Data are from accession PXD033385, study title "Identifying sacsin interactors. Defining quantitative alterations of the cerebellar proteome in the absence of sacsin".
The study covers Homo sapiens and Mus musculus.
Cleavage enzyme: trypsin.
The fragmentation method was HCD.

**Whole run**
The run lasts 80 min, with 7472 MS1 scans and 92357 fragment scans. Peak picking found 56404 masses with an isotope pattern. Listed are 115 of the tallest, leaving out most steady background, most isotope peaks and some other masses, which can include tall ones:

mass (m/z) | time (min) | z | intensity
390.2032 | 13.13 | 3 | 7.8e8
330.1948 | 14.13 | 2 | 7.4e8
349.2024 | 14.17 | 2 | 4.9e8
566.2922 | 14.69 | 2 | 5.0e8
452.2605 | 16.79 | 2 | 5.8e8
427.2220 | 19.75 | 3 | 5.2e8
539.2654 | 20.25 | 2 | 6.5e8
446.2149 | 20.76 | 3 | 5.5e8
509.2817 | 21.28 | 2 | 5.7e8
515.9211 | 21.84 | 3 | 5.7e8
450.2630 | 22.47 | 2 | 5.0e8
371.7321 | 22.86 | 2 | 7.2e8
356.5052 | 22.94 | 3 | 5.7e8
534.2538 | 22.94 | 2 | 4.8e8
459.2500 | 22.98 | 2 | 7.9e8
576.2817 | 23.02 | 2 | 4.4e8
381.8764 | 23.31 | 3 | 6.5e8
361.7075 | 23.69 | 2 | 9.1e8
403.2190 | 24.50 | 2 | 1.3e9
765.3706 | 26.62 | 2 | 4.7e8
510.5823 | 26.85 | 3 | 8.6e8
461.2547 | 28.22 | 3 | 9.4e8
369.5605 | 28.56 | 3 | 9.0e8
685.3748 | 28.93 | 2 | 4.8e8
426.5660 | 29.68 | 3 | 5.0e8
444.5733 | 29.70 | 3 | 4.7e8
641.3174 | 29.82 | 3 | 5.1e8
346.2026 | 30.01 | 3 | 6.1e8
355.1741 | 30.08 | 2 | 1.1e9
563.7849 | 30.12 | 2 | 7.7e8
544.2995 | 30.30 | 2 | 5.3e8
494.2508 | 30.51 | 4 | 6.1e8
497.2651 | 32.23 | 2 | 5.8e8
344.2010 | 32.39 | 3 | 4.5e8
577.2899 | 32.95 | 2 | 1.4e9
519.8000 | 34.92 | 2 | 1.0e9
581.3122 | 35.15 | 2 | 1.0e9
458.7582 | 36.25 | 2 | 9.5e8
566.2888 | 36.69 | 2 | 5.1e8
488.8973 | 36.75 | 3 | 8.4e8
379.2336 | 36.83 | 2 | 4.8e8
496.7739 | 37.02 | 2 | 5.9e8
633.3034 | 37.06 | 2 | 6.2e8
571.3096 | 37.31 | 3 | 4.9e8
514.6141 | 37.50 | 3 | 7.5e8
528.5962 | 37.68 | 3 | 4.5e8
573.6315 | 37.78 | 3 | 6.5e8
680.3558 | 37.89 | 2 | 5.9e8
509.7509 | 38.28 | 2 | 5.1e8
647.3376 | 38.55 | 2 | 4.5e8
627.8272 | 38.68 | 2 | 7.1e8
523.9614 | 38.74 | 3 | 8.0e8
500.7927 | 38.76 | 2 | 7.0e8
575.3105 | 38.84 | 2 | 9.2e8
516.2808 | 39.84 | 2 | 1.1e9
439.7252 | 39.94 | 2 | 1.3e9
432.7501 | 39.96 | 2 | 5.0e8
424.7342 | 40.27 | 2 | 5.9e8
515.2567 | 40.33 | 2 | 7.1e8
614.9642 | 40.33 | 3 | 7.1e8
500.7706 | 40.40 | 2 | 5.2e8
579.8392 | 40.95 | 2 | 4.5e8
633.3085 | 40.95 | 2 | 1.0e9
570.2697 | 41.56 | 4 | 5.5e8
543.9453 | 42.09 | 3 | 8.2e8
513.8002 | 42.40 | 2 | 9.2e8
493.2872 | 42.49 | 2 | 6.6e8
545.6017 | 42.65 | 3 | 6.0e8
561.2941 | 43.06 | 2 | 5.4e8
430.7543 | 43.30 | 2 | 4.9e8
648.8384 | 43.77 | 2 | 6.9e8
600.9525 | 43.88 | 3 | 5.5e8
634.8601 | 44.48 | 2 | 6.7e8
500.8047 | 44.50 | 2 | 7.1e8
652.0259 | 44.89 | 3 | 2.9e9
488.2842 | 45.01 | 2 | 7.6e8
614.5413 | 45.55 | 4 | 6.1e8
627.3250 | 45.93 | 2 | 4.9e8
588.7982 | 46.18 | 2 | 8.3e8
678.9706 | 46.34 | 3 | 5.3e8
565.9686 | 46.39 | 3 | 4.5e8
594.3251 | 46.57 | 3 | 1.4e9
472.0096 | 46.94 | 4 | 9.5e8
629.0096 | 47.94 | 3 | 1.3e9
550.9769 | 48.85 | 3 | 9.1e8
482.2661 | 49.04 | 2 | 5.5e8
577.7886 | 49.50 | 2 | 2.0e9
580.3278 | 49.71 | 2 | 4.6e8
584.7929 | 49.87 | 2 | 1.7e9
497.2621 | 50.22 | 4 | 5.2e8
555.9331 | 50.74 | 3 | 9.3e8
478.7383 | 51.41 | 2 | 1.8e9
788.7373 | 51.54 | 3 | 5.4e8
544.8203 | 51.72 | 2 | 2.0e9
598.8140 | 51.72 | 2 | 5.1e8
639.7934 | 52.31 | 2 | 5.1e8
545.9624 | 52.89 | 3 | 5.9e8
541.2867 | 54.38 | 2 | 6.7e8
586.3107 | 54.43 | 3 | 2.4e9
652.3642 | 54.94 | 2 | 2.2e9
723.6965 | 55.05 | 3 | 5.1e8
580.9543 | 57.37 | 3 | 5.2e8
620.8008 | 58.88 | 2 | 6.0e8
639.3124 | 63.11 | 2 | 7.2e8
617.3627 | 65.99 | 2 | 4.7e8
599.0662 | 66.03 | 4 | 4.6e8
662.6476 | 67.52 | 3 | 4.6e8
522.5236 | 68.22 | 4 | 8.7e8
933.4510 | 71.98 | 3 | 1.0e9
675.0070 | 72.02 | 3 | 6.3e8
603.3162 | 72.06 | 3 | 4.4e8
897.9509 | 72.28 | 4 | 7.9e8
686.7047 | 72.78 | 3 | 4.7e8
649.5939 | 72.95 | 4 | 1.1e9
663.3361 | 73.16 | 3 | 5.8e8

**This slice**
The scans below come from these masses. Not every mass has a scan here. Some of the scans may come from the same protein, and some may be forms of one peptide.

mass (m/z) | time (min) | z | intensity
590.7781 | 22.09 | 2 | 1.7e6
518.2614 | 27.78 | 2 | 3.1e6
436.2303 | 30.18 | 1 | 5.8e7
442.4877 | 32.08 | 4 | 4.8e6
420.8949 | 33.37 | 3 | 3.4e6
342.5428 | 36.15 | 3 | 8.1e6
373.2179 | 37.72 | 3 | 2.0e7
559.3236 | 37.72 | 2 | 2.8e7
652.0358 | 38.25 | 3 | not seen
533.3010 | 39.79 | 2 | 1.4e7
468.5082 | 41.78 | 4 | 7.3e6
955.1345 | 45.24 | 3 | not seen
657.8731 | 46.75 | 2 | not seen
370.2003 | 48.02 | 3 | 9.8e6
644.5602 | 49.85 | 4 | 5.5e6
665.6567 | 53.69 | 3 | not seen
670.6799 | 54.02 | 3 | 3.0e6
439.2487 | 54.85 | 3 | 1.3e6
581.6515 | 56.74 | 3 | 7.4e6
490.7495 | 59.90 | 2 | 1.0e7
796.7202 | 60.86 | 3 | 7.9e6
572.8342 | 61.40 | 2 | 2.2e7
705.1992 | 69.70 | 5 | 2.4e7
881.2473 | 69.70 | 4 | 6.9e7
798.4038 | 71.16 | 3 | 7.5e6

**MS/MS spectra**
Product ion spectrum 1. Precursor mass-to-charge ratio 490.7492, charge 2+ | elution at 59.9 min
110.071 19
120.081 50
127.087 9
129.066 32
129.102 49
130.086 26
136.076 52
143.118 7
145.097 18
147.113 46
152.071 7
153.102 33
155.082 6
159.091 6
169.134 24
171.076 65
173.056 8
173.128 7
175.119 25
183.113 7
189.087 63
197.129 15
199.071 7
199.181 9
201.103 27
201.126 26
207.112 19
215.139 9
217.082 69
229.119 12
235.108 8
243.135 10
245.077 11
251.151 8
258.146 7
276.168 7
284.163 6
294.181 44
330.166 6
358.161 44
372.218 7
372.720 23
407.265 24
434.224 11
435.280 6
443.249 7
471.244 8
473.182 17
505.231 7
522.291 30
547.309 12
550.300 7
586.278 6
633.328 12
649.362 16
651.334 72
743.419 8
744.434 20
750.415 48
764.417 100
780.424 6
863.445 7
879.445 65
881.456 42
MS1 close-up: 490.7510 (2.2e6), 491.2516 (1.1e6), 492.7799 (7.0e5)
Suggested sequence: TDIEDLFK 0.99
Protein: 1-phosphatidylinositol 4,5-bisphosphate phosphodiesterase (Plcb4, Q91UZ1)
Annotation: y6 764.42; y5 651.33; b2 217.08; y7 879.45; a2 189.09; immonium F 120.08; y1-H2O 129.10; y1 147.11; int(DIE) 358.16; y2 294.18; y4 522.29; y1-NH3 130.09; y3 407.27; y5-H2O 633.33; int(DI) 229.12; int(ED) 245.08; int(IE) 243.14; int(IE-CO) 215.14; int(IEDL) 471.24; y2-H2O 276.17; b2-H2O 199.07; int(EDLF) 505.23; b3 330.17

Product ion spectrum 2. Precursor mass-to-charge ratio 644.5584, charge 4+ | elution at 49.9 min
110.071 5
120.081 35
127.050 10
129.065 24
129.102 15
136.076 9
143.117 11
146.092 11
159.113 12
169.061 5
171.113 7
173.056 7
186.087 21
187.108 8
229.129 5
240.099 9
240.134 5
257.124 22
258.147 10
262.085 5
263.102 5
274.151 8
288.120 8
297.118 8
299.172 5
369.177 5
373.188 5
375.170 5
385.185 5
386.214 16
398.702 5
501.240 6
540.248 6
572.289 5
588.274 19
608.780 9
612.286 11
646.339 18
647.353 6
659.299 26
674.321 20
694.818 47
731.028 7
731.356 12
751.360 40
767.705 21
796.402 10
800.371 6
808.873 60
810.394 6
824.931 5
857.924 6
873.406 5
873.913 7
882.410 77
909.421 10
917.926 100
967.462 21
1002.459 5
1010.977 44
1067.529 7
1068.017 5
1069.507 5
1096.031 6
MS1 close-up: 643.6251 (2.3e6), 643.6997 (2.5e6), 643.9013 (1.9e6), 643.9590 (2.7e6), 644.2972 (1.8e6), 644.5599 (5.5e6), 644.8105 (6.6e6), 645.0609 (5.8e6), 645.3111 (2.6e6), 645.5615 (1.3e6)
Suggested sequence: AGQQGLSVAFDLATHRGYDSDNPR 0.90
Protein: Methylmalonyl-CoA mutase, mitochondrial (Mmut, P16332)
Annotation: y16^2 917.93; y15^2 882.41; y14^2 808.87; y12^2 694.82; y18^2 1010.98; y13^2 751.36; immonium F 120.08; y11^2 659.30; b2 129.07; b3 257.12; y17^2 967.46; int(GQ) 186.09; y18^3 674.32; y5 588.27; y3 386.21; int(SV-CO) 159.11; y20^3 M+1 731.36; y16^3 612.29; int(GL-CO) 143.12; y16-NH3^2 909.42; int(GLS) 258.15; y10^2 608.78; immonium Y 136.08; b3-NH3 240.10; int(SV) 187.11; int(GL) 171.11; y20^3 731.03; y19^2 1067.53; y15-H2O^2 M+1 873.91; y9^2 540.25; y20^2 1096.03; y4 501.24; immonium H 110.07; int(FD) 263.10; int(QGL) 299.17; y15-H2O^2 873.41; b4 385.19; y18-NH3^2 1002.46; int(GLS-H2O) 240.13; a3 229.13

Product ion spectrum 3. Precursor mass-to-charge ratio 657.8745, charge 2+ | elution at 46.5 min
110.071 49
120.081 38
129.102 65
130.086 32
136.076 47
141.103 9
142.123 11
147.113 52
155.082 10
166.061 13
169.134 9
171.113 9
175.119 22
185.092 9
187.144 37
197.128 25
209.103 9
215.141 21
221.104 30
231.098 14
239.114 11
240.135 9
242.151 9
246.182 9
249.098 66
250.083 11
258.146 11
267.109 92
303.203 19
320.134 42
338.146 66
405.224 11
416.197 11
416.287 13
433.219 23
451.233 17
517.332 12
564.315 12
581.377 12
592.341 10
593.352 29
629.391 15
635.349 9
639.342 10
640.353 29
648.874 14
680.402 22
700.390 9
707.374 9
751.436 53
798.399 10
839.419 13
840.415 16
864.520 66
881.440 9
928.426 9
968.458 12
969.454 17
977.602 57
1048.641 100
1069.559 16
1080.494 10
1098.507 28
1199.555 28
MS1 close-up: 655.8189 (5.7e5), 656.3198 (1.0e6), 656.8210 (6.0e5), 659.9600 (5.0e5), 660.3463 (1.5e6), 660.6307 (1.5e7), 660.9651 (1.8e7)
Suggested sequence: EHALLAYTLGVK 0.99
Protein: Elongation factor 1-alpha 1 (Eef1a1, P10126) (or a close relative)
Annotation: y10 1048.64; b2 267.11; y8 864.52; b2-H2O 249.10; b3 338.15; y1-H2O 129.10; y9 977.60; y7 751.44; y1 147.11; immonium H 110.07; immonium Y 136.08; b3-H2O 320.13; int(TL-CO) 187.14; y1-NH3 130.09; y11^2 593.35; int(TL-H2O) 197.13; b4-H2O 433.22; y6 680.40; int(TL) 215.14; y3 303.20; b4 451.23; b10 1069.56; parent-H2O^2 648.87; y4 416.29; b5 564.32; y5 517.33; a2 239.11; int(HA) 209.10; y2 246.18; int(LG) 171.11; b6 635.35

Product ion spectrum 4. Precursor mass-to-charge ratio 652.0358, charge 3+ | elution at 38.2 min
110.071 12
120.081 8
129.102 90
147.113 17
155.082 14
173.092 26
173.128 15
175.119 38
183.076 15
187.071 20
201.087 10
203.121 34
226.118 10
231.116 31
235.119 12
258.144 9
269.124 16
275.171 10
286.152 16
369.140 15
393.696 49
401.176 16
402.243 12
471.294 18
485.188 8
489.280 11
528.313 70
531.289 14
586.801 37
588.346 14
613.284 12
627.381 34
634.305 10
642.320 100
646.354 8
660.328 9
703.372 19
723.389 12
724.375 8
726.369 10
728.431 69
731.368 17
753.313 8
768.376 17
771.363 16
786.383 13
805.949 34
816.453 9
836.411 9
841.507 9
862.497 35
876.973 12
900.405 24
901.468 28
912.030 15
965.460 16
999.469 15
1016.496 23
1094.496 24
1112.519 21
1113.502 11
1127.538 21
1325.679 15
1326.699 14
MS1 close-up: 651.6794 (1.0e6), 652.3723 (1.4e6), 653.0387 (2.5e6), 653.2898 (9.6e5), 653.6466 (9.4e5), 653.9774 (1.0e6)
Suggested sequence: MVLPRKPASGTLDVSLNR 0.99
Protein: COP9 signalosome complex subunit 8 (Cops8, Q8VBV7)
Annotation: y1 175.12; y16^2 862.50; y15^2 805.95; a2 203.12; b2 231.12; y6 703.37; y17^2 912.03; y5 588.35; y10^2 531.29; y3 402.24; y4 489.28; y7 816.45; parent-NH3^3 646.35
Probably mixed in: EAGELKPEEEITVGPVQK/3 at m/z 651.68, with y1 147.11; b2 201.09; y2 275.17; y4 471.29; y5 528.31; y6 627.38; y7 728.43

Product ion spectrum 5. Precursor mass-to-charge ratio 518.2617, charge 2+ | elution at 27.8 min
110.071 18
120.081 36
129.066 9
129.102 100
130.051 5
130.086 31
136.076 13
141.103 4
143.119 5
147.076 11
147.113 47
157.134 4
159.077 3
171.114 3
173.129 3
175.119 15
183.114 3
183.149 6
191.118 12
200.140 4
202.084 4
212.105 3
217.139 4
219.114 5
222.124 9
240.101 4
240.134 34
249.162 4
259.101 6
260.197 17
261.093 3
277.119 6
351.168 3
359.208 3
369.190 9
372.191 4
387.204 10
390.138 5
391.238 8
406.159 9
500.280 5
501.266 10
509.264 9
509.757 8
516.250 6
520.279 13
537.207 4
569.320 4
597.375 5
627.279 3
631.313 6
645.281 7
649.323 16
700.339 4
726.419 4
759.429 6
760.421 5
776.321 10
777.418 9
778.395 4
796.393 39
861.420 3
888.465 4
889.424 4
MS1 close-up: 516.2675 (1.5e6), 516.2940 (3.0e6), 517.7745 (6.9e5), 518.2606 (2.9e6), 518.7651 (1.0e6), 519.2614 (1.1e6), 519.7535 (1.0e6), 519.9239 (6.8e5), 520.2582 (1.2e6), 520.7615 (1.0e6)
Suggested sequence: [Glu->pyro-Glu]-EKFEEMIK 0.70
Protein: T-complex protein 1 subunit epsilon (Cct5, P80316), if the peptide is right
Annotation: y1-H2O 129.10; y1 147.11; y6 796.39; immonium F 120.08; b2 240.13; y1-NH3 130.09; y2 260.20; y5 649.32; y4 520.28; b6 776.32; b3 387.20; parent-H2O^2 509.26; int(FEE) 406.16; b3-H2O 369.19; b2-H2O 222.12; y3 391.24; b5 645.28; y5-H2O 631.31; int(FE) 277.12; b4 516.25; b7 889.42; a7 861.42; a3 359.21; b5-H2O 627.28

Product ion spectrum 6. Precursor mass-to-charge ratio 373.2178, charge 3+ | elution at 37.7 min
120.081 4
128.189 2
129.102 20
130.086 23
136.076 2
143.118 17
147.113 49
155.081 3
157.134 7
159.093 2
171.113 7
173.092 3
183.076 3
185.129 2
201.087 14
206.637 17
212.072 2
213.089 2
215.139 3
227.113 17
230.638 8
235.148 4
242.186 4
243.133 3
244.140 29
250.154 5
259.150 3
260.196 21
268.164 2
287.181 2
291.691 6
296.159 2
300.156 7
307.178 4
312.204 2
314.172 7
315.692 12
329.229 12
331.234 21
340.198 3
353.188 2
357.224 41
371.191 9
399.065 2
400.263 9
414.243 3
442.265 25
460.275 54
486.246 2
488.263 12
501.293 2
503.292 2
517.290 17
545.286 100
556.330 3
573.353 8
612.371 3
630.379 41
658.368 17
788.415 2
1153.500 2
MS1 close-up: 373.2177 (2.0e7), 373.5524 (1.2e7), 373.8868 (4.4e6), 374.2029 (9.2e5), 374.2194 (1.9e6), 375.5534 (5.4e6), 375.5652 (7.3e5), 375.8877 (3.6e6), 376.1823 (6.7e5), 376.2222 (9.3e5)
Suggested sequence: SRLMGLEALK 0.99
Protein: T-complex protein 1 subunit epsilon (Cct5, P80316)
Annotation: b5 545.29; y4 460.28; y1 147.11; b3 357.22; y6 630.38; b2 244.14; y4-H2O 442.27; y1-NH3 130.09; y3 331.23; y2 260.20; y1-H2O 129.10; b6 658.37; int(GL-CO) 143.12; a5 517.29; b2-NH3 227.11; int(EA) 201.09; y6^2 315.69; b4 488.26; a3 329.23; int(GLEA) 371.19; y4^2 230.64; y5 573.35; int(GL) 171.11; int(AL-CO) 157.13; int(GLE) 300.16; int(LEA) 314.17; y2-H2O 242.19; y6-NH3^2 307.18; int(EA-CO) 173.09; int(EA-H2O) 183.08; int(LE) 243.13; y6-H2O 612.37; int(LE-CO) 215.14; y5-NH3 556.33; b3-NH3 340.20; int(LEA-H2O) 296.16; int(AL) 185.13; y5^2 287.18

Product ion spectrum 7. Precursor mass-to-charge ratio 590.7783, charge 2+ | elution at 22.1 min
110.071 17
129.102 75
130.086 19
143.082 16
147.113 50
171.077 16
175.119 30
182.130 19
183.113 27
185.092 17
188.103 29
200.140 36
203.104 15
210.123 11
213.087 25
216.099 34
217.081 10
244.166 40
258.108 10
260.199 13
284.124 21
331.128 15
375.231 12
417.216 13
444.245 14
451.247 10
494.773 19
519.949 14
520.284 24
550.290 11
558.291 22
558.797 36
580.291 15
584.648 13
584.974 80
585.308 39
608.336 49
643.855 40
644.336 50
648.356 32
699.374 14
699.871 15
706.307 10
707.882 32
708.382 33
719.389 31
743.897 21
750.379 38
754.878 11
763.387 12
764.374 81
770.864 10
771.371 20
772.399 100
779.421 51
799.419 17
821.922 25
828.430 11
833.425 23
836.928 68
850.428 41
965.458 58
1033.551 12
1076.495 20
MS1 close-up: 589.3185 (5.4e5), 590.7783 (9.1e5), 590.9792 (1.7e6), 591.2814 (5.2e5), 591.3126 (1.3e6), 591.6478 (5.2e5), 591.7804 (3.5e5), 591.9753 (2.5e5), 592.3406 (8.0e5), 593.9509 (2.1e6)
Suggested sequence: NTDMATSEALK 0.99
Protein: Dynamin-1-like protein (Dnm1l, Q8K1M6)
Annotation: y1-H2O 129.10; y9 965.46; y1 147.11; y8 850.43; b2 216.10; y6 648.36; y7 719.39; a2 188.10; y1-NH3 130.09; b3 331.13; y2 260.20

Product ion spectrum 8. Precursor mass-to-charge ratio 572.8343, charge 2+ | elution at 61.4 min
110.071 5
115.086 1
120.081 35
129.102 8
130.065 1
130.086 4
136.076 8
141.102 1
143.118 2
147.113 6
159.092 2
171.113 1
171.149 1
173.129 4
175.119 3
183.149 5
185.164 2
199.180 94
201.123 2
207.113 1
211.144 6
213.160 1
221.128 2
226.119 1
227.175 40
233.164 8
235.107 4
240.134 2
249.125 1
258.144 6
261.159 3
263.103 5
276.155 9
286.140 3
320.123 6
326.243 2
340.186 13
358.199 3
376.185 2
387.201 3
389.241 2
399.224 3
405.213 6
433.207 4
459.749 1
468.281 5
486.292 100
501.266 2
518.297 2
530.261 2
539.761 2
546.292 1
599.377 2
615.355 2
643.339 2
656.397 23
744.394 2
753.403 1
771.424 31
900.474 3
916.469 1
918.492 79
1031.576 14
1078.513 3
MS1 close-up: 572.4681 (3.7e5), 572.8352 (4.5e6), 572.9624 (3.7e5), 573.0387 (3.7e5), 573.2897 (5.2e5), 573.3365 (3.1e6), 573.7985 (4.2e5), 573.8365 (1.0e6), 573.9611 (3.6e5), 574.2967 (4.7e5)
Suggested sequence: ILFDGIPLEK 0.99
Protein: Methylmalonyl-CoA mutase, mitochondrial (Mmut, P16332)
Annotation: y4 486.29; a2 199.18; y8 918.49; b2 227.18; immonium F 120.08; y7 771.42; y6 656.40; y9 1031.58; int(PLE) 340.19; y2 276.16; int(LF-CO) 233.16; y1-H2O 129.10; int(FDG) 320.12; int(IP) 211.14; y2-H2O 258.14; y1 147.11; int(IP-CO) 183.15; int(FD) 263.10; y4-H2O 468.28; int(LFDG) 433.21; y1-NH3 130.09; int(FD-CO) 235.11; int(LF) 261.16; int(DGI) 286.14; y8-H2O 900.47; y3 389.24; a5 518.30; int(GI-CO) 143.12; y5 599.38; int(LFD) 376.19; b5 546.29; y8^2 459.75; int(GI) 171.11

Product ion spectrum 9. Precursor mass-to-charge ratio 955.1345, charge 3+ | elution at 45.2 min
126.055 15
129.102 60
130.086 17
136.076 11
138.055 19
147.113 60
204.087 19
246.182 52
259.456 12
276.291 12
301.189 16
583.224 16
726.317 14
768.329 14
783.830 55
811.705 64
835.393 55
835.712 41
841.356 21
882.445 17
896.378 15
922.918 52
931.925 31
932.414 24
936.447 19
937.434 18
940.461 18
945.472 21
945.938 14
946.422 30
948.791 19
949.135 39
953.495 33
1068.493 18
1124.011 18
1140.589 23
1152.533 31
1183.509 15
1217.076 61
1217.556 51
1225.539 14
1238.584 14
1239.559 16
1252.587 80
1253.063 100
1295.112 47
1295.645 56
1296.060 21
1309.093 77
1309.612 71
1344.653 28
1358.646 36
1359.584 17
Suggested sequence: GC[Carbamidomethyl]IHDNRTGNDRVGYFPSSLGEAIVK isolated at M+1 0.90
Protein: Caskin-1 (Caskin1, Q6P9K8)
Annotation: b23^2 1252.59; b24^2 1309.09; b22^2 1217.08; y1 147.11; y1-H2O 129.10; b16-H2O^2 922.92; y2 246.18; parent-NH3^3 949.14; b25^2 1358.65; b21^2 1152.53; b16^2 931.93; y21^2 1140.59; parent-H2O^3 948.79; b20^2 1124.01; y1-NH3 130.09; b5 583.22; b14-NH3^2 768.33; immonium Y 136.08

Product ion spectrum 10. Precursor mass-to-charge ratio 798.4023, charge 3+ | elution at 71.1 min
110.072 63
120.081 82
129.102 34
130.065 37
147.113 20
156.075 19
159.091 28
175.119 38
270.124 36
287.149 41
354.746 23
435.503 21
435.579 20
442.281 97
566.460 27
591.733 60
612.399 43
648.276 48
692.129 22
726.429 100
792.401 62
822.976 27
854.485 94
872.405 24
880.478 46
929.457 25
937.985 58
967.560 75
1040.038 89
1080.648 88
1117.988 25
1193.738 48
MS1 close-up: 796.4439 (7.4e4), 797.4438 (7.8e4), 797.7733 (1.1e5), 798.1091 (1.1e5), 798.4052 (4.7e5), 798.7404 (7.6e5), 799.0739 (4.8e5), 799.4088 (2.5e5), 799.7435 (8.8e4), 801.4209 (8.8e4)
Suggested sequence: QWGFDDEANHLLLQNGLPAVR 0.99
Protein: T-complex protein 1 subunit epsilon (Cct5, P80316)
Annotation: y7 726.43; y4 442.28; y8 854.49; y19^2 1040.04; y10 1080.65; immonium F 120.08; y9 967.56; immonium H 110.07; parent-H2O^3 792.40; b10-H2O^2 591.73; y17^2 937.99; b11-H2O^2 648.28; y11 1193.74; y16^2 880.48; a2 287.15; y1 175.12; immonium W 159.09; y15^2 822.98

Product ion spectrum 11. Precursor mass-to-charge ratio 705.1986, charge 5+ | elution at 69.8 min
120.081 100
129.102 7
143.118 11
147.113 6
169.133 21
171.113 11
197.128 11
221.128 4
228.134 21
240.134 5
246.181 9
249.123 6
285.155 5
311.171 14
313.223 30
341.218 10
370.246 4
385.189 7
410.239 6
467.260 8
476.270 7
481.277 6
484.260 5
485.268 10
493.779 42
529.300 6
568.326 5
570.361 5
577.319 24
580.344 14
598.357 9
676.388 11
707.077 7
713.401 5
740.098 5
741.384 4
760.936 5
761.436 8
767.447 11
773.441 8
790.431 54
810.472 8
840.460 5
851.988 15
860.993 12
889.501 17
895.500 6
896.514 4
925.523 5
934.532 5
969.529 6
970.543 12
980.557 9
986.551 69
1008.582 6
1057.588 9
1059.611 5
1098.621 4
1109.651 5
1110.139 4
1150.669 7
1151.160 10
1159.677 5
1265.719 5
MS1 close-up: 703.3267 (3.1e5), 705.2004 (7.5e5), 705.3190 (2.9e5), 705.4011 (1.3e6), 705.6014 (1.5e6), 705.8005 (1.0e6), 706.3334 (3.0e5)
Suggested sequence: IGGIGTVPVGRVETGVLKPGMVVTFAPVNVTTEVK 0.90
Protein: Elongation factor 1-alpha 1 (Eef1a1, P10126) (or a close relative)
Annotation: immonium F 120.08; y9 986.55; y7 790.43; y9^2 493.78; a4 313.22; y5 577.32; int(VP-CO) 169.13; b3 228.13; y8 889.50; b7-H2O 580.34; int(PVN) 311.17; int(VP) 197.13; y6 676.39; b2 171.11; a2 143.12; b24-NH3^2 1151.16; y9-NH3^2 485.27; b4 341.22; b7 598.36; y10 1057.59; y2 246.18; b24^3 773.44; y1-H2O 129.10; int(PGMV) 385.19; y4 476.27; b24-H2O^2 1150.67; y1 147.11; int(PVNV) 410.24; y9-NH3 969.53; b6-H2O 481.28; y10^2 529.30; int(TF) 249.12; b24^2 1159.68; int(GGIG) 285.16; b22^2 1059.61; int(PGMVV) 484.26; a7 570.36; int(TF-CO) 221.13

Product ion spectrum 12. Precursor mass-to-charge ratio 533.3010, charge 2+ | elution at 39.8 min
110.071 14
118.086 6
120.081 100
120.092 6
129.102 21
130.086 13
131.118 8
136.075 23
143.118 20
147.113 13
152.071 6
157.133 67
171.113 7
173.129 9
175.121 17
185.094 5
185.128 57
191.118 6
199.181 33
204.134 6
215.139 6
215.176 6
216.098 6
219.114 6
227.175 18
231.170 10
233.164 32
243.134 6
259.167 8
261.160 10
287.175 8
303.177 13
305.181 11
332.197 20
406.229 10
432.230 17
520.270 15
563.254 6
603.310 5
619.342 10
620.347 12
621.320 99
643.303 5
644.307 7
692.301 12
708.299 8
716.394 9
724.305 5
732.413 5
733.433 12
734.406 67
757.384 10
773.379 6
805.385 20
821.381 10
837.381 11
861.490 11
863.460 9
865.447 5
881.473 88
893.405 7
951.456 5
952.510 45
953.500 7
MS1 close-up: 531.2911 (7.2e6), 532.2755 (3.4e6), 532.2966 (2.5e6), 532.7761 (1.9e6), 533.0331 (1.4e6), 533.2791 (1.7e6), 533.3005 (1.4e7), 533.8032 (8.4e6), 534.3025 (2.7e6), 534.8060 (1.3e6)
Suggested sequence: LAFLTNTTGK 0.99
Protein: 1-phosphatidylinositol 4,5-bisphosphate phosphodiesterase (Plcb4, Q91UZ1)
Annotation: immonium F 120.08; y6 621.32; y8 881.47; a2 157.13; y7 734.41; b2 185.13; y9 952.51; int(FL-CO) 233.16; y1-H2O 129.10; b3 332.20; y8-H2O^2 432.23; y5 520.27; y1-NH3 130.09; y1 147.11; y3 305.18; int(FL) 261.16; y4 406.23; y8-H2O 863.46; y7-H2O 716.39; int(AF) 219.11; int(AF-CO) 191.12; y2 204.13; int(TN) 216.10; int(LT) 215.14; y6-H2O 603.31

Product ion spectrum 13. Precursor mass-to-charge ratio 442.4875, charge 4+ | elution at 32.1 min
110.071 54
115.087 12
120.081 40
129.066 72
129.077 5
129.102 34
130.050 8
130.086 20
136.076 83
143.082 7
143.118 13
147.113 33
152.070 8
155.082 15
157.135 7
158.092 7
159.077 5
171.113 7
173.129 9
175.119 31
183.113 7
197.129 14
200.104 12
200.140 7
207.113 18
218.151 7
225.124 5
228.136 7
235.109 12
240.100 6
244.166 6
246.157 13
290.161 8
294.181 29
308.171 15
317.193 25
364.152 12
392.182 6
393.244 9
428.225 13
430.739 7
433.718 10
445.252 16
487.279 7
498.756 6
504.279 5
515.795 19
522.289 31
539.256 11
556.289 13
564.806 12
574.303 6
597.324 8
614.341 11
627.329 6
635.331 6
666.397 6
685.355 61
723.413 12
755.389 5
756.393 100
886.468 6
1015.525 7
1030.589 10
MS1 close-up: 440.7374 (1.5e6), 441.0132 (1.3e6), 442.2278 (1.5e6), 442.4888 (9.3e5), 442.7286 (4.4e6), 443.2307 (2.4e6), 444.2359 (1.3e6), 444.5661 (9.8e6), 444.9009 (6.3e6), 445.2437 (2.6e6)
Suggested sequence: GIHPIRIADGYEQAAR 0.99
Protein: T-complex protein 1 subunit epsilon (Cct5, P80316)
Annotation: immonium Y 136.08; immonium H 110.07; y1 175.12; y3 317.19; b10^2 515.80; y4 445.25; b3 308.17; a2 143.12; y5-H2O 556.29; y4-NH3 428.23; y2 246.16; b10 1030.59; b11^2 597.32; b3-H2O 290.16; b9^2 487.28; y1-NH3 158.09; b2 171.11; int(PIRIAD) 666.40

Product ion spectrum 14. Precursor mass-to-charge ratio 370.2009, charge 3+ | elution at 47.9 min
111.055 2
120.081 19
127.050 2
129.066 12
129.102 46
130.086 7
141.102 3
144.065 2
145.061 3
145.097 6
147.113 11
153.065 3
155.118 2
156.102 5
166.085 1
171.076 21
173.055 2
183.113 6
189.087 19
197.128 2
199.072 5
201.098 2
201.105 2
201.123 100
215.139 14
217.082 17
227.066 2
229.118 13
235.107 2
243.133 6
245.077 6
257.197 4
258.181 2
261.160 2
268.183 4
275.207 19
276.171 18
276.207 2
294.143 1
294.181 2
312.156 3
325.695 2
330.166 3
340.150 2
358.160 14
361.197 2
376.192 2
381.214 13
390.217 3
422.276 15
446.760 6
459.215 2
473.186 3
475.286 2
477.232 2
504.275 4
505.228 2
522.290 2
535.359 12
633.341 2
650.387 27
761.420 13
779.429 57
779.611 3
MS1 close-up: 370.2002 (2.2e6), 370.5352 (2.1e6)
Against scan 1, the neutral mass is about 128.10 Da heavier. Shared peaks include that scan's b2, b3 and y1. Shifted by that mass: that scan's y2 to 422.28 (y3 here), y3 to 535.36 (y4 here), y4 to 650.39 (y5 here), y5 to 779.43 (y6 here).
Suggested sequence: TDIEDLFKK 0.99
Protein: 1-phosphatidylinositol 4,5-bisphosphate phosphodiesterase (Plcb4, Q91UZ1)
Annotation: int(DI-CO) 201.12; y6 779.43; y1-H2O 129.10; y5 650.39; y2 275.21; a2 189.09; immonium F 120.08; int(FK) 276.17; b2 217.08; y3 422.28; int(DIE) 358.16; int(IE-CO) 215.14; y6-H2O 761.42; int(DI) 229.12; y6-H2O^2 381.21; y4 535.36; y1 147.11; y1-NH3 130.09; int(IE) 243.13; y7^2 446.76; int(ED) 245.08; b2-H2O 199.07; y8^2 504.28; y4^2 268.18; y2-H2O 257.20; b3-H2O 312.16; y6^2 390.22; b3 330.17; int(DIED) 473.19; y5^2 325.70; int(ED-H2O) 227.07; int(LF) 261.16; int(DIE-H2O) 340.15; y2-NH3 258.18; int(EDLF) 505.23

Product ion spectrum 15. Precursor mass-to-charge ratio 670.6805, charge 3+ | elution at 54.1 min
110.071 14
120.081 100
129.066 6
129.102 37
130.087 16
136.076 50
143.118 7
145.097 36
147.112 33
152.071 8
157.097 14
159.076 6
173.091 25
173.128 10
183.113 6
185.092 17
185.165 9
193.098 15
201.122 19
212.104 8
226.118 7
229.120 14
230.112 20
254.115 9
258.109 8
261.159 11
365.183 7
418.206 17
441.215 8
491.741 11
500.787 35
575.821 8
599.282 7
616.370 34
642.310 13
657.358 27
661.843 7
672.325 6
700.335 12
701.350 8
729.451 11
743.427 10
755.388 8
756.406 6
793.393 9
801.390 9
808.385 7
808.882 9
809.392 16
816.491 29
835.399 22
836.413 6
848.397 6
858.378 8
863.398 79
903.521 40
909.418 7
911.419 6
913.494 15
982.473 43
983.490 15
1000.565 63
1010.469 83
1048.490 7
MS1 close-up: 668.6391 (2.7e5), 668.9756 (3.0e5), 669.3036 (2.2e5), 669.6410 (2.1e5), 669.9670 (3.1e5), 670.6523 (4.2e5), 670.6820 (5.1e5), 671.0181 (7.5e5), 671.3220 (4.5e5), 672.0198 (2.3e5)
Suggested sequence: TGNDRVGYFPSSLGEAIVK 0.99
Protein: Caskin-1 (Caskin1, Q6P9K8)
Annotation: immonium F 120.08; b9 1010.47; b8 863.40; y10 1000.57; immonium Y 136.08; a9 982.47; y9 903.52; y1-H2O 129.10; y10^2 500.79; y6 616.37; y1 147.11; y8 816.49; int(SL) 201.12; int(PS) 185.09; y1-NH3 130.09; int(VG) 157.10; b7 700.34; y7 729.45; int(SL-CO) 173.13; int(GEA) 258.11; b2 159.08; int(SL-H2O) 183.11

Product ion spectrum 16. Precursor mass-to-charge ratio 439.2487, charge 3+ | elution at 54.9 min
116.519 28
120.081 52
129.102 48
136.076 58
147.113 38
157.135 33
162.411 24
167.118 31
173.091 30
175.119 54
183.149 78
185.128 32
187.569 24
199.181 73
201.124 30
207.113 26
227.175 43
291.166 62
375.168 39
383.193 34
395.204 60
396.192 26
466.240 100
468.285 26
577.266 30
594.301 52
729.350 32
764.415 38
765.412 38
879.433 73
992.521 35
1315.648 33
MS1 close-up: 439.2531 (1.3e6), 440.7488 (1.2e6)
Suggested sequence: ILPLDGLQAGYR 0.99
Protein: 1-phosphatidylinositol 4,5-bisphosphate phosphodiesterase (Plcb4, Q91UZ1)
Annotation: y4 466.24; y8 879.43; a2 199.18; y3 395.20; immonium Y 136.08; y1 175.12; y5 594.30; b2 227.18; y7 764.42; y9 992.52; int(PLDG) 383.19; y5-NH3 577.27

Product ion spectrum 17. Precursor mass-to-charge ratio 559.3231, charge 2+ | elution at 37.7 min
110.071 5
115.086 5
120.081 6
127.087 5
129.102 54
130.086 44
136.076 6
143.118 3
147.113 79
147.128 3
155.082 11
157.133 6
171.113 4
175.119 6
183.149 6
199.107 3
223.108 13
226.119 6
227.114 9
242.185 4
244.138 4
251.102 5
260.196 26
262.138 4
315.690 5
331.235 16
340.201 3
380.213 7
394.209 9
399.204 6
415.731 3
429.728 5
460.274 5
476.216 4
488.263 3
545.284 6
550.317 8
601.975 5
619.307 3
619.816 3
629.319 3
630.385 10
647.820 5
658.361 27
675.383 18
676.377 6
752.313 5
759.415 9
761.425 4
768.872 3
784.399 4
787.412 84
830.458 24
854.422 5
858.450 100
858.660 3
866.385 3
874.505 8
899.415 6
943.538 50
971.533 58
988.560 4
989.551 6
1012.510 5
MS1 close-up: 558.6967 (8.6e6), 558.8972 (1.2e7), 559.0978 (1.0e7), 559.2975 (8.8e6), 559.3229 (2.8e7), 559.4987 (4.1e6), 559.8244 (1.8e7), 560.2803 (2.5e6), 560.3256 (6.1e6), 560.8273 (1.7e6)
Same neutral mass as scan 6, at another charge and at about the same time. The peaks in common include scan 6's b5, b6, y1, y2, y3, y4, y6 and y6^2.
Suggested sequence: SRLMGLEALK 0.99
Protein: T-complex protein 1 subunit epsilon (Cct5, P80316)
Annotation: b8 858.45; b7 787.41; y1 147.11; b9 971.53; y1-H2O 129.10; a9 943.54; y1-NH3 130.09; b6 658.36; y2 260.20; a8 830.46; y3 331.24; y6 630.39; a7 759.42; b2-NH3 227.11; b7^2 394.21; y8 874.51; parent-H2O^2 550.32; b5 545.28; b8^2 429.73; y4 460.27; y6^2 315.69; y7 761.43; int(GL) 171.11; b2 244.14; y2-H2O 242.19; int(GL-CO) 143.12; b3-NH3 340.20; b4 488.26

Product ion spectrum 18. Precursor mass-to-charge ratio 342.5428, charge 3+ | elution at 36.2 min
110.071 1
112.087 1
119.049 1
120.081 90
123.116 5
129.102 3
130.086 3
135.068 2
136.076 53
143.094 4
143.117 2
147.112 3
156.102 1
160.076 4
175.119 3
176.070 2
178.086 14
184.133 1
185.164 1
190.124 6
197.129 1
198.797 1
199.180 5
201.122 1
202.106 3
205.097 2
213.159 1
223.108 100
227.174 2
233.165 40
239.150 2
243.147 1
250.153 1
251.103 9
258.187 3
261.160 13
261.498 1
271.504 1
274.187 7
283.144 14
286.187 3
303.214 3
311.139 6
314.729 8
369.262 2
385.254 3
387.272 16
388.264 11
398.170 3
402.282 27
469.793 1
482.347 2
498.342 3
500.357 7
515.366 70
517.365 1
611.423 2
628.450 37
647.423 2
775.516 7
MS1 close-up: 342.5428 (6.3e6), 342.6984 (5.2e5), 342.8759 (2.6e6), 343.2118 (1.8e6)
Suggested sequence: SYFLIVRK 0.99
Protein: Dynamin-1-like protein (Dnm1l, Q8K1M6)
Annotation: a2 223.11; immonium F 120.08; y4 515.37; immonium Y 136.08; int(FL-CO) 233.17; y5 628.45; y3 402.28; int(YF-CO) 283.14; int(FL) 261.16; y6^2 388.26; b2 251.10; y5^2 314.73; y6 775.52; int(YF) 311.14; int(LI-CO) 199.18; y1-H2O 129.10; y1 147.11; y2 303.21; y1-NH3 130.09; y4^2 258.19; b3 398.17; y2-NH3 286.19; y4-NH3 498.34; y3-NH3 385.25; int(LI) 227.17; int(LIVR) 482.35; int(IVR) 369.26; y5-NH3 611.42; int(IV-CO) 185.16; immonium R-NH3 112.09; y7^2 469.79; int(IV) 213.16

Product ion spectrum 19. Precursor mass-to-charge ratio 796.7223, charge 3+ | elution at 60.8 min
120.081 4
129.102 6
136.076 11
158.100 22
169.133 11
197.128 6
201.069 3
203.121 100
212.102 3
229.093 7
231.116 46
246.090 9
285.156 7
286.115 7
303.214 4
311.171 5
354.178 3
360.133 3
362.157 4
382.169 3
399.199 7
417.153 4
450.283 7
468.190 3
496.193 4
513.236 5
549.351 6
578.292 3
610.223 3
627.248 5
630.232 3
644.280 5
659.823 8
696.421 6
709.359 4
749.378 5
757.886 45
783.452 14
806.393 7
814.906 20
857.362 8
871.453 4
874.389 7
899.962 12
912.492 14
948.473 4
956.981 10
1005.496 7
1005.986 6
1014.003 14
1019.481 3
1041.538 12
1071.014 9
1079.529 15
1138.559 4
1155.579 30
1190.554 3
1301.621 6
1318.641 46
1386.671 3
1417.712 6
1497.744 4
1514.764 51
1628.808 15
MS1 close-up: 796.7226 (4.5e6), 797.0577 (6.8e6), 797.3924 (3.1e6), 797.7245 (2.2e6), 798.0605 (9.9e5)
Suggested sequence: MVMNNGLNPVYNEESFVFRK 0.99
Protein: 1-phosphatidylinositol 4,5-bisphosphate phosphodiesterase (Plcb4, Q91UZ1)
Annotation: a2 203.12; y12 1514.76; b2 231.12; y10 1318.64; y12^2 757.89; y9 1155.58; y13^2 814.91; y13 1628.81; y18^2 1079.53; y7 912.49; y6 783.45; y17^2 1014.00; y15^2 899.96; y8 1041.54; int(PV-CO) 169.13; immonium Y 136.08; y16^2 956.98; y18-NH3^2 1071.01; int(MN) 246.09; y10^2 659.82; b8-NH3 857.36; b8 874.39; y13-NH3^2 806.39; int(NGL) 285.16; y17-NH3^2 1005.50; int(NNGL) 399.20; int(NNG) 286.12; int(NN) 229.09; y3 450.28; y11 1417.71; y10-NH3 1301.62; y5 696.42; int(PV) 197.13; y4 549.35; y1-H2O 129.10; int(NPV) 311.17; y12-NH3^2 749.38; y14^2 871.45; y11^2 709.36; y9-NH3 1138.56; y12-NH3 1497.74; immonium F 120.08; y16-NH3^2 948.47; int(MNNG) 417.15; b3 362.16; y2 303.21; int(MNN) 360.13; b6-NH3 630.23; int(NP) 212.10; y9^2 578.29

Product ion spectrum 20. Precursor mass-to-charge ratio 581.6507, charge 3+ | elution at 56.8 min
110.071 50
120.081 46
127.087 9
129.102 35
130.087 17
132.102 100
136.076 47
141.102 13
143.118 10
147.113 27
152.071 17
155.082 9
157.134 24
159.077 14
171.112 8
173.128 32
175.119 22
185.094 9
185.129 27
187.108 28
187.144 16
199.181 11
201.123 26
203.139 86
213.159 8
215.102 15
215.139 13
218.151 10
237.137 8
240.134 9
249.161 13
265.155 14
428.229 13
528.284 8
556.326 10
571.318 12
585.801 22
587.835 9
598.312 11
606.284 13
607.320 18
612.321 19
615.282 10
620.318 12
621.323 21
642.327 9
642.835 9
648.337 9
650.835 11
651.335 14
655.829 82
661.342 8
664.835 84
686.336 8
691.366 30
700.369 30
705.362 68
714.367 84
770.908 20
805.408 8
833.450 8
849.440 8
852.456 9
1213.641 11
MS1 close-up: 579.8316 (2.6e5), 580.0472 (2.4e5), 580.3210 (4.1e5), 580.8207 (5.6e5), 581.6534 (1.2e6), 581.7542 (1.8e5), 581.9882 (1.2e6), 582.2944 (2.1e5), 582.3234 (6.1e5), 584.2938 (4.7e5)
Suggested sequence: DVGRKPPTFGDASVIAL 0.99
Protein: ATP synthase F(1) complex subunit gamma, mitochondrial (Atp5f1c, Q91VR2)
Annotation: y1 132.10; y2 203.14; b13^2 664.84; b14^2 714.37; b13-H2O^2 655.83; b14-H2O^2 705.36; immonium F 120.08; a2 187.11; y2-H2O 185.13; b11^2 585.80; b12^2 621.32; b15^2 770.91; b12-H2O^2 612.32; b2 215.10; int(AS) 159.08; b4 428.23; b5 556.33; int(VI) 213.16; b10^2 528.28

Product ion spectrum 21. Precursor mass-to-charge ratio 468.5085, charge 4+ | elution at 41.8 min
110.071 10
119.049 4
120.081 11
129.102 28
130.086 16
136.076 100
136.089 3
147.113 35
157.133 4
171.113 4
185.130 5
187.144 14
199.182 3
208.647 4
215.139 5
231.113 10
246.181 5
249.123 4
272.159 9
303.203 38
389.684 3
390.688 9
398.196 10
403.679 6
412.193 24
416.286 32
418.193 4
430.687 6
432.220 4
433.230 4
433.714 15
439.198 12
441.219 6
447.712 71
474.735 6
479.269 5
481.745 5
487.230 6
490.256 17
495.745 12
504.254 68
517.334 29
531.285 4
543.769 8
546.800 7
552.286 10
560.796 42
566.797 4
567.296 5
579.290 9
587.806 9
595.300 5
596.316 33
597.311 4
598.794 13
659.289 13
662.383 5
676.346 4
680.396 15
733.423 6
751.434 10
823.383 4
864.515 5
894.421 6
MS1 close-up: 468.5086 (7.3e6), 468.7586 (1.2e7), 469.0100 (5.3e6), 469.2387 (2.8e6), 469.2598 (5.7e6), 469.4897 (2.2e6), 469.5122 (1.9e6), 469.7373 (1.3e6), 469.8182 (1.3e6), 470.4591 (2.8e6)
Against scan 3, this peptide measures about 556.27 Da heavier. The peaks in common include scan 3's y1, y2, y3, y4, y5, y6, y7 and y8. Shifted by that mass: that scan's b2 to 823.38 (b7 here), b3 to 894.42 (b8 here).
Suggested sequence: NGQTREHALLAYTLGVK 0.99
Protein: Elongation factor 1-alpha 1 (Eef1a1, P10126) (or a close relative)
Annotation: immonium Y 136.08; b8^2 447.71; b9^2 504.25; b10^2 560.80; y3 303.20; y1 147.11; b11^2 596.32; y4 416.29; y5 517.33; y1-H2O 129.10; b7^2 412.19; y1-NH3 130.09; y6 680.40; int(TL-CO) 187.14; b8-NH3^2 439.20; b9-NH3^2 495.75; immonium H 110.07; b10-NH3^2 552.29; y7 751.43; b11-NH3^2 587.81; int(TLG) 272.16; b8 894.42; y7-H2O 733.42; b7-NH3^2 403.68; y8 864.52; y2 246.18; int(TL) 215.14; int(AL) 185.13; y6-H2O 662.38; int(LG) 171.11; y4^2 208.65; int(AL-CO) 157.13; b7 823.38

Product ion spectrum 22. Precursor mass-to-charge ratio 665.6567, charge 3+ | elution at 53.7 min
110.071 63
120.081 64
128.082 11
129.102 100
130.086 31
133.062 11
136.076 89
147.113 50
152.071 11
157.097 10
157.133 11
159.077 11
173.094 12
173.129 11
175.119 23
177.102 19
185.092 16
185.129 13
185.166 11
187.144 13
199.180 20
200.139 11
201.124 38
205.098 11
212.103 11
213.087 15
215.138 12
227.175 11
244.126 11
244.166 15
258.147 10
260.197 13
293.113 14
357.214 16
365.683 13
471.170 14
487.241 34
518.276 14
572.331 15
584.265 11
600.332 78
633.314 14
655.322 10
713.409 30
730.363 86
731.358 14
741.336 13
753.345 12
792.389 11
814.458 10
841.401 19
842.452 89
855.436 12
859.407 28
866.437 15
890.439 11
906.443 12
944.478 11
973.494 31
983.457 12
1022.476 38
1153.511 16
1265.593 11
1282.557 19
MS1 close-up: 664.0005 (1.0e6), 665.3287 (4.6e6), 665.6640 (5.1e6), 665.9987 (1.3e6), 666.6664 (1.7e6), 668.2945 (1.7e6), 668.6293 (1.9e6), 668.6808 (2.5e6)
Suggested sequence: RAMQIIEMYEPDEELK 0.99
Protein: 1-phosphatidylinositol 4,5-bisphosphate phosphodiesterase (Plcb4, Q91UZ1)
Annotation: y1-H2O 129.10; b7 842.45; immonium Y 136.08; y6 730.36; b5 600.33; y1 147.11; y8 1022.48; b4 487.24; y1-NH3 130.09; b8 973.49; b6 713.41; y7 859.41; int(II-CO) 199.18; y7-H2O 841.40; y10 1282.56; y9 1153.51; int(PD-CO) 185.09; b6^2 357.21; int(PD) 213.09; a5 572.33; int(EPDE) 471.17; y4 518.28; y5 633.31; int(YE) 293.11; y6^2 365.68; y2 260.20; b10 1265.59; b4^2 244.13; int(II) 227.18; a7 814.46

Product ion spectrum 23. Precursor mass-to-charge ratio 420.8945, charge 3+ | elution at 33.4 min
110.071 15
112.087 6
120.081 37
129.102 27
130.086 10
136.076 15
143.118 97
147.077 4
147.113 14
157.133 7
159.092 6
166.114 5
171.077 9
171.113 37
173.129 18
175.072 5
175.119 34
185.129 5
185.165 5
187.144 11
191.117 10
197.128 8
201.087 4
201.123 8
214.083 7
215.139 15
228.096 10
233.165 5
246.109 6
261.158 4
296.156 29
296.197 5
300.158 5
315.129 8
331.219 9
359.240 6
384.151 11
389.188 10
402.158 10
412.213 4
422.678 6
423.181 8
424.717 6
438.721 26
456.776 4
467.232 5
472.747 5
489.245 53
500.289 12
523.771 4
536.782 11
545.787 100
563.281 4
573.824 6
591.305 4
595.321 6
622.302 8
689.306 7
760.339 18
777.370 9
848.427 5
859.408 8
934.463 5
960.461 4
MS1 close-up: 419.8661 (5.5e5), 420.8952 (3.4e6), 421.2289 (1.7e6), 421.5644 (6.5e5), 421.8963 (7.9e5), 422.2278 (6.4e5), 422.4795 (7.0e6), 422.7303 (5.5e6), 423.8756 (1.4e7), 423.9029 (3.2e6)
Suggested sequence: AVLTVADMERR 0.99
Protein: T-complex protein 1 subunit epsilon (Cct5, P80316)
Annotation: y9^2 545.79; a2 143.12; y8^2 489.25; b2 171.11; y1 175.12; y4^2 296.16; y7^2 438.72; int(TV-CO) 173.13; y6-NH3 760.34; int(LT) 215.14; y9-H2O^2 536.78; int(LT-CO) 187.14; y6^2 389.19; y2 331.22; y6 777.37; int(TV) 201.12; int(LT-H2O) 197.13; y7-NH3 859.41; y5-NH3 689.31; immonium R-NH3 112.09; y10^2 595.32; y2^2 166.11; y4 591.31; y8-NH3 960.46

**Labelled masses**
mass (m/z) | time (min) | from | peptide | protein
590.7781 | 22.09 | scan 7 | NTDMATSEALK | Dnm1l
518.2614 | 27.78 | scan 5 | [Glu->pyro-Glu]-EKFEEMIK (uncertain) | Cct5, if the peptide is right
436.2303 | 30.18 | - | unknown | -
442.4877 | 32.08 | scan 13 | GIHPIRIADGYEQAAR | Cct5
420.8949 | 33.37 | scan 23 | AVLTVADMERR | Cct5
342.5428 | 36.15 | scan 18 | SYFLIVRK | Dnm1l
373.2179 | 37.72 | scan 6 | SRLMGLEALK | Cct5
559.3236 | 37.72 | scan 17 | SRLMGLEALK | Cct5
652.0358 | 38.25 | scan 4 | MVLPRKPASGTLDVSLNR | Cops8
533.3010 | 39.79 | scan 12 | LAFLTNTTGK | Plcb4
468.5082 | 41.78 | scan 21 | NGQTREHALLAYTLGVK | Eef1a1 (or a close relative)
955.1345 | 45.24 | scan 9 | GC[Carbamidomethyl]IHDNRTGNDRVGYFPSSLGEAIVK isolated at M+1 | Caskin1
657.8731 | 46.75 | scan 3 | EHALLAYTLGVK | Eef1a1 (or a close relative)
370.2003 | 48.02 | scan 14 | TDIEDLFKK | Plcb4
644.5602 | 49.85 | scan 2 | AGQQGLSVAFDLATHRGYDSDNPR | Mmut
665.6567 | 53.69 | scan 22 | RAMQIIEMYEPDEELK | Plcb4
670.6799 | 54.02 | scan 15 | TGNDRVGYFPSSLGEAIVK | Caskin1
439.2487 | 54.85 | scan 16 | ILPLDGLQAGYR | Plcb4
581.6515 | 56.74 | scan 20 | DVGRKPPTFGDASVIAL | Atp5f1c
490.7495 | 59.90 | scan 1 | TDIEDLFK | Plcb4
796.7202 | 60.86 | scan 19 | MVMNNGLNPVYNEESFVFRK | Plcb4
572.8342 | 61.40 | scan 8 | ILFDGIPLEK | Mmut
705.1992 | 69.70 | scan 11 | IGGIGTVPVGRVETGVLKPGMVVTFAPVNVTTEVK | Eef1a1 (or a close relative)
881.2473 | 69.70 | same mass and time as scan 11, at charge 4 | IGGIGTVPVGRVETGVLKPGMVVTFAPVNVTTEVK | Eef1a1 (or a close relative)
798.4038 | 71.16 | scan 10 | QWGFDDEANHLLLQNGLPAVR | Cct5

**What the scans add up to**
- Scans 1, 12, 14, 16, 19 and 22: 6 peptides of 1-phosphatidylinositol 4,5-bisphosphate phosphodiesterase (Plcb4, Q91UZ1). These scans cover residues 154-163, 220-228, 267-282, 742-761 and 786-797 of its 1175 residues.
- Scans 2 and 8: 2 peptides of Methylmalonyl-CoA mutase, mitochondrial (Mmut, P16332). These scans cover residues 127-150 and 170-179 of its 748 residues.
- Scans 3, 11 and 21: 3 peptides of Elongation factor 1-alpha 1 (Eef1a1, P10126). These scans cover residues 130-146 and 256-290 of its 462 residues. Each could also come from a close relative.
- Scans 6, 10, 13, 17 and 23: 4 peptides of T-complex protein 1 subunit epsilon (Cct5, P80316). These scans cover residues 26-35, 127-142, 192-202 and 303-323 of its 541 residues. Scan 5 may belong here too.
- Scans 7 and 18: 2 peptides of Dynamin-1-like protein (Dnm1l, Q8K1M6). These scans cover residues 188-198 and 653-660 of its 736 residues.
- Scans 9 and 15: 2 peptides of Caskin-1 (Caskin1, Q6P9K8). These scans cover residues 322-347 of its 1431 residues.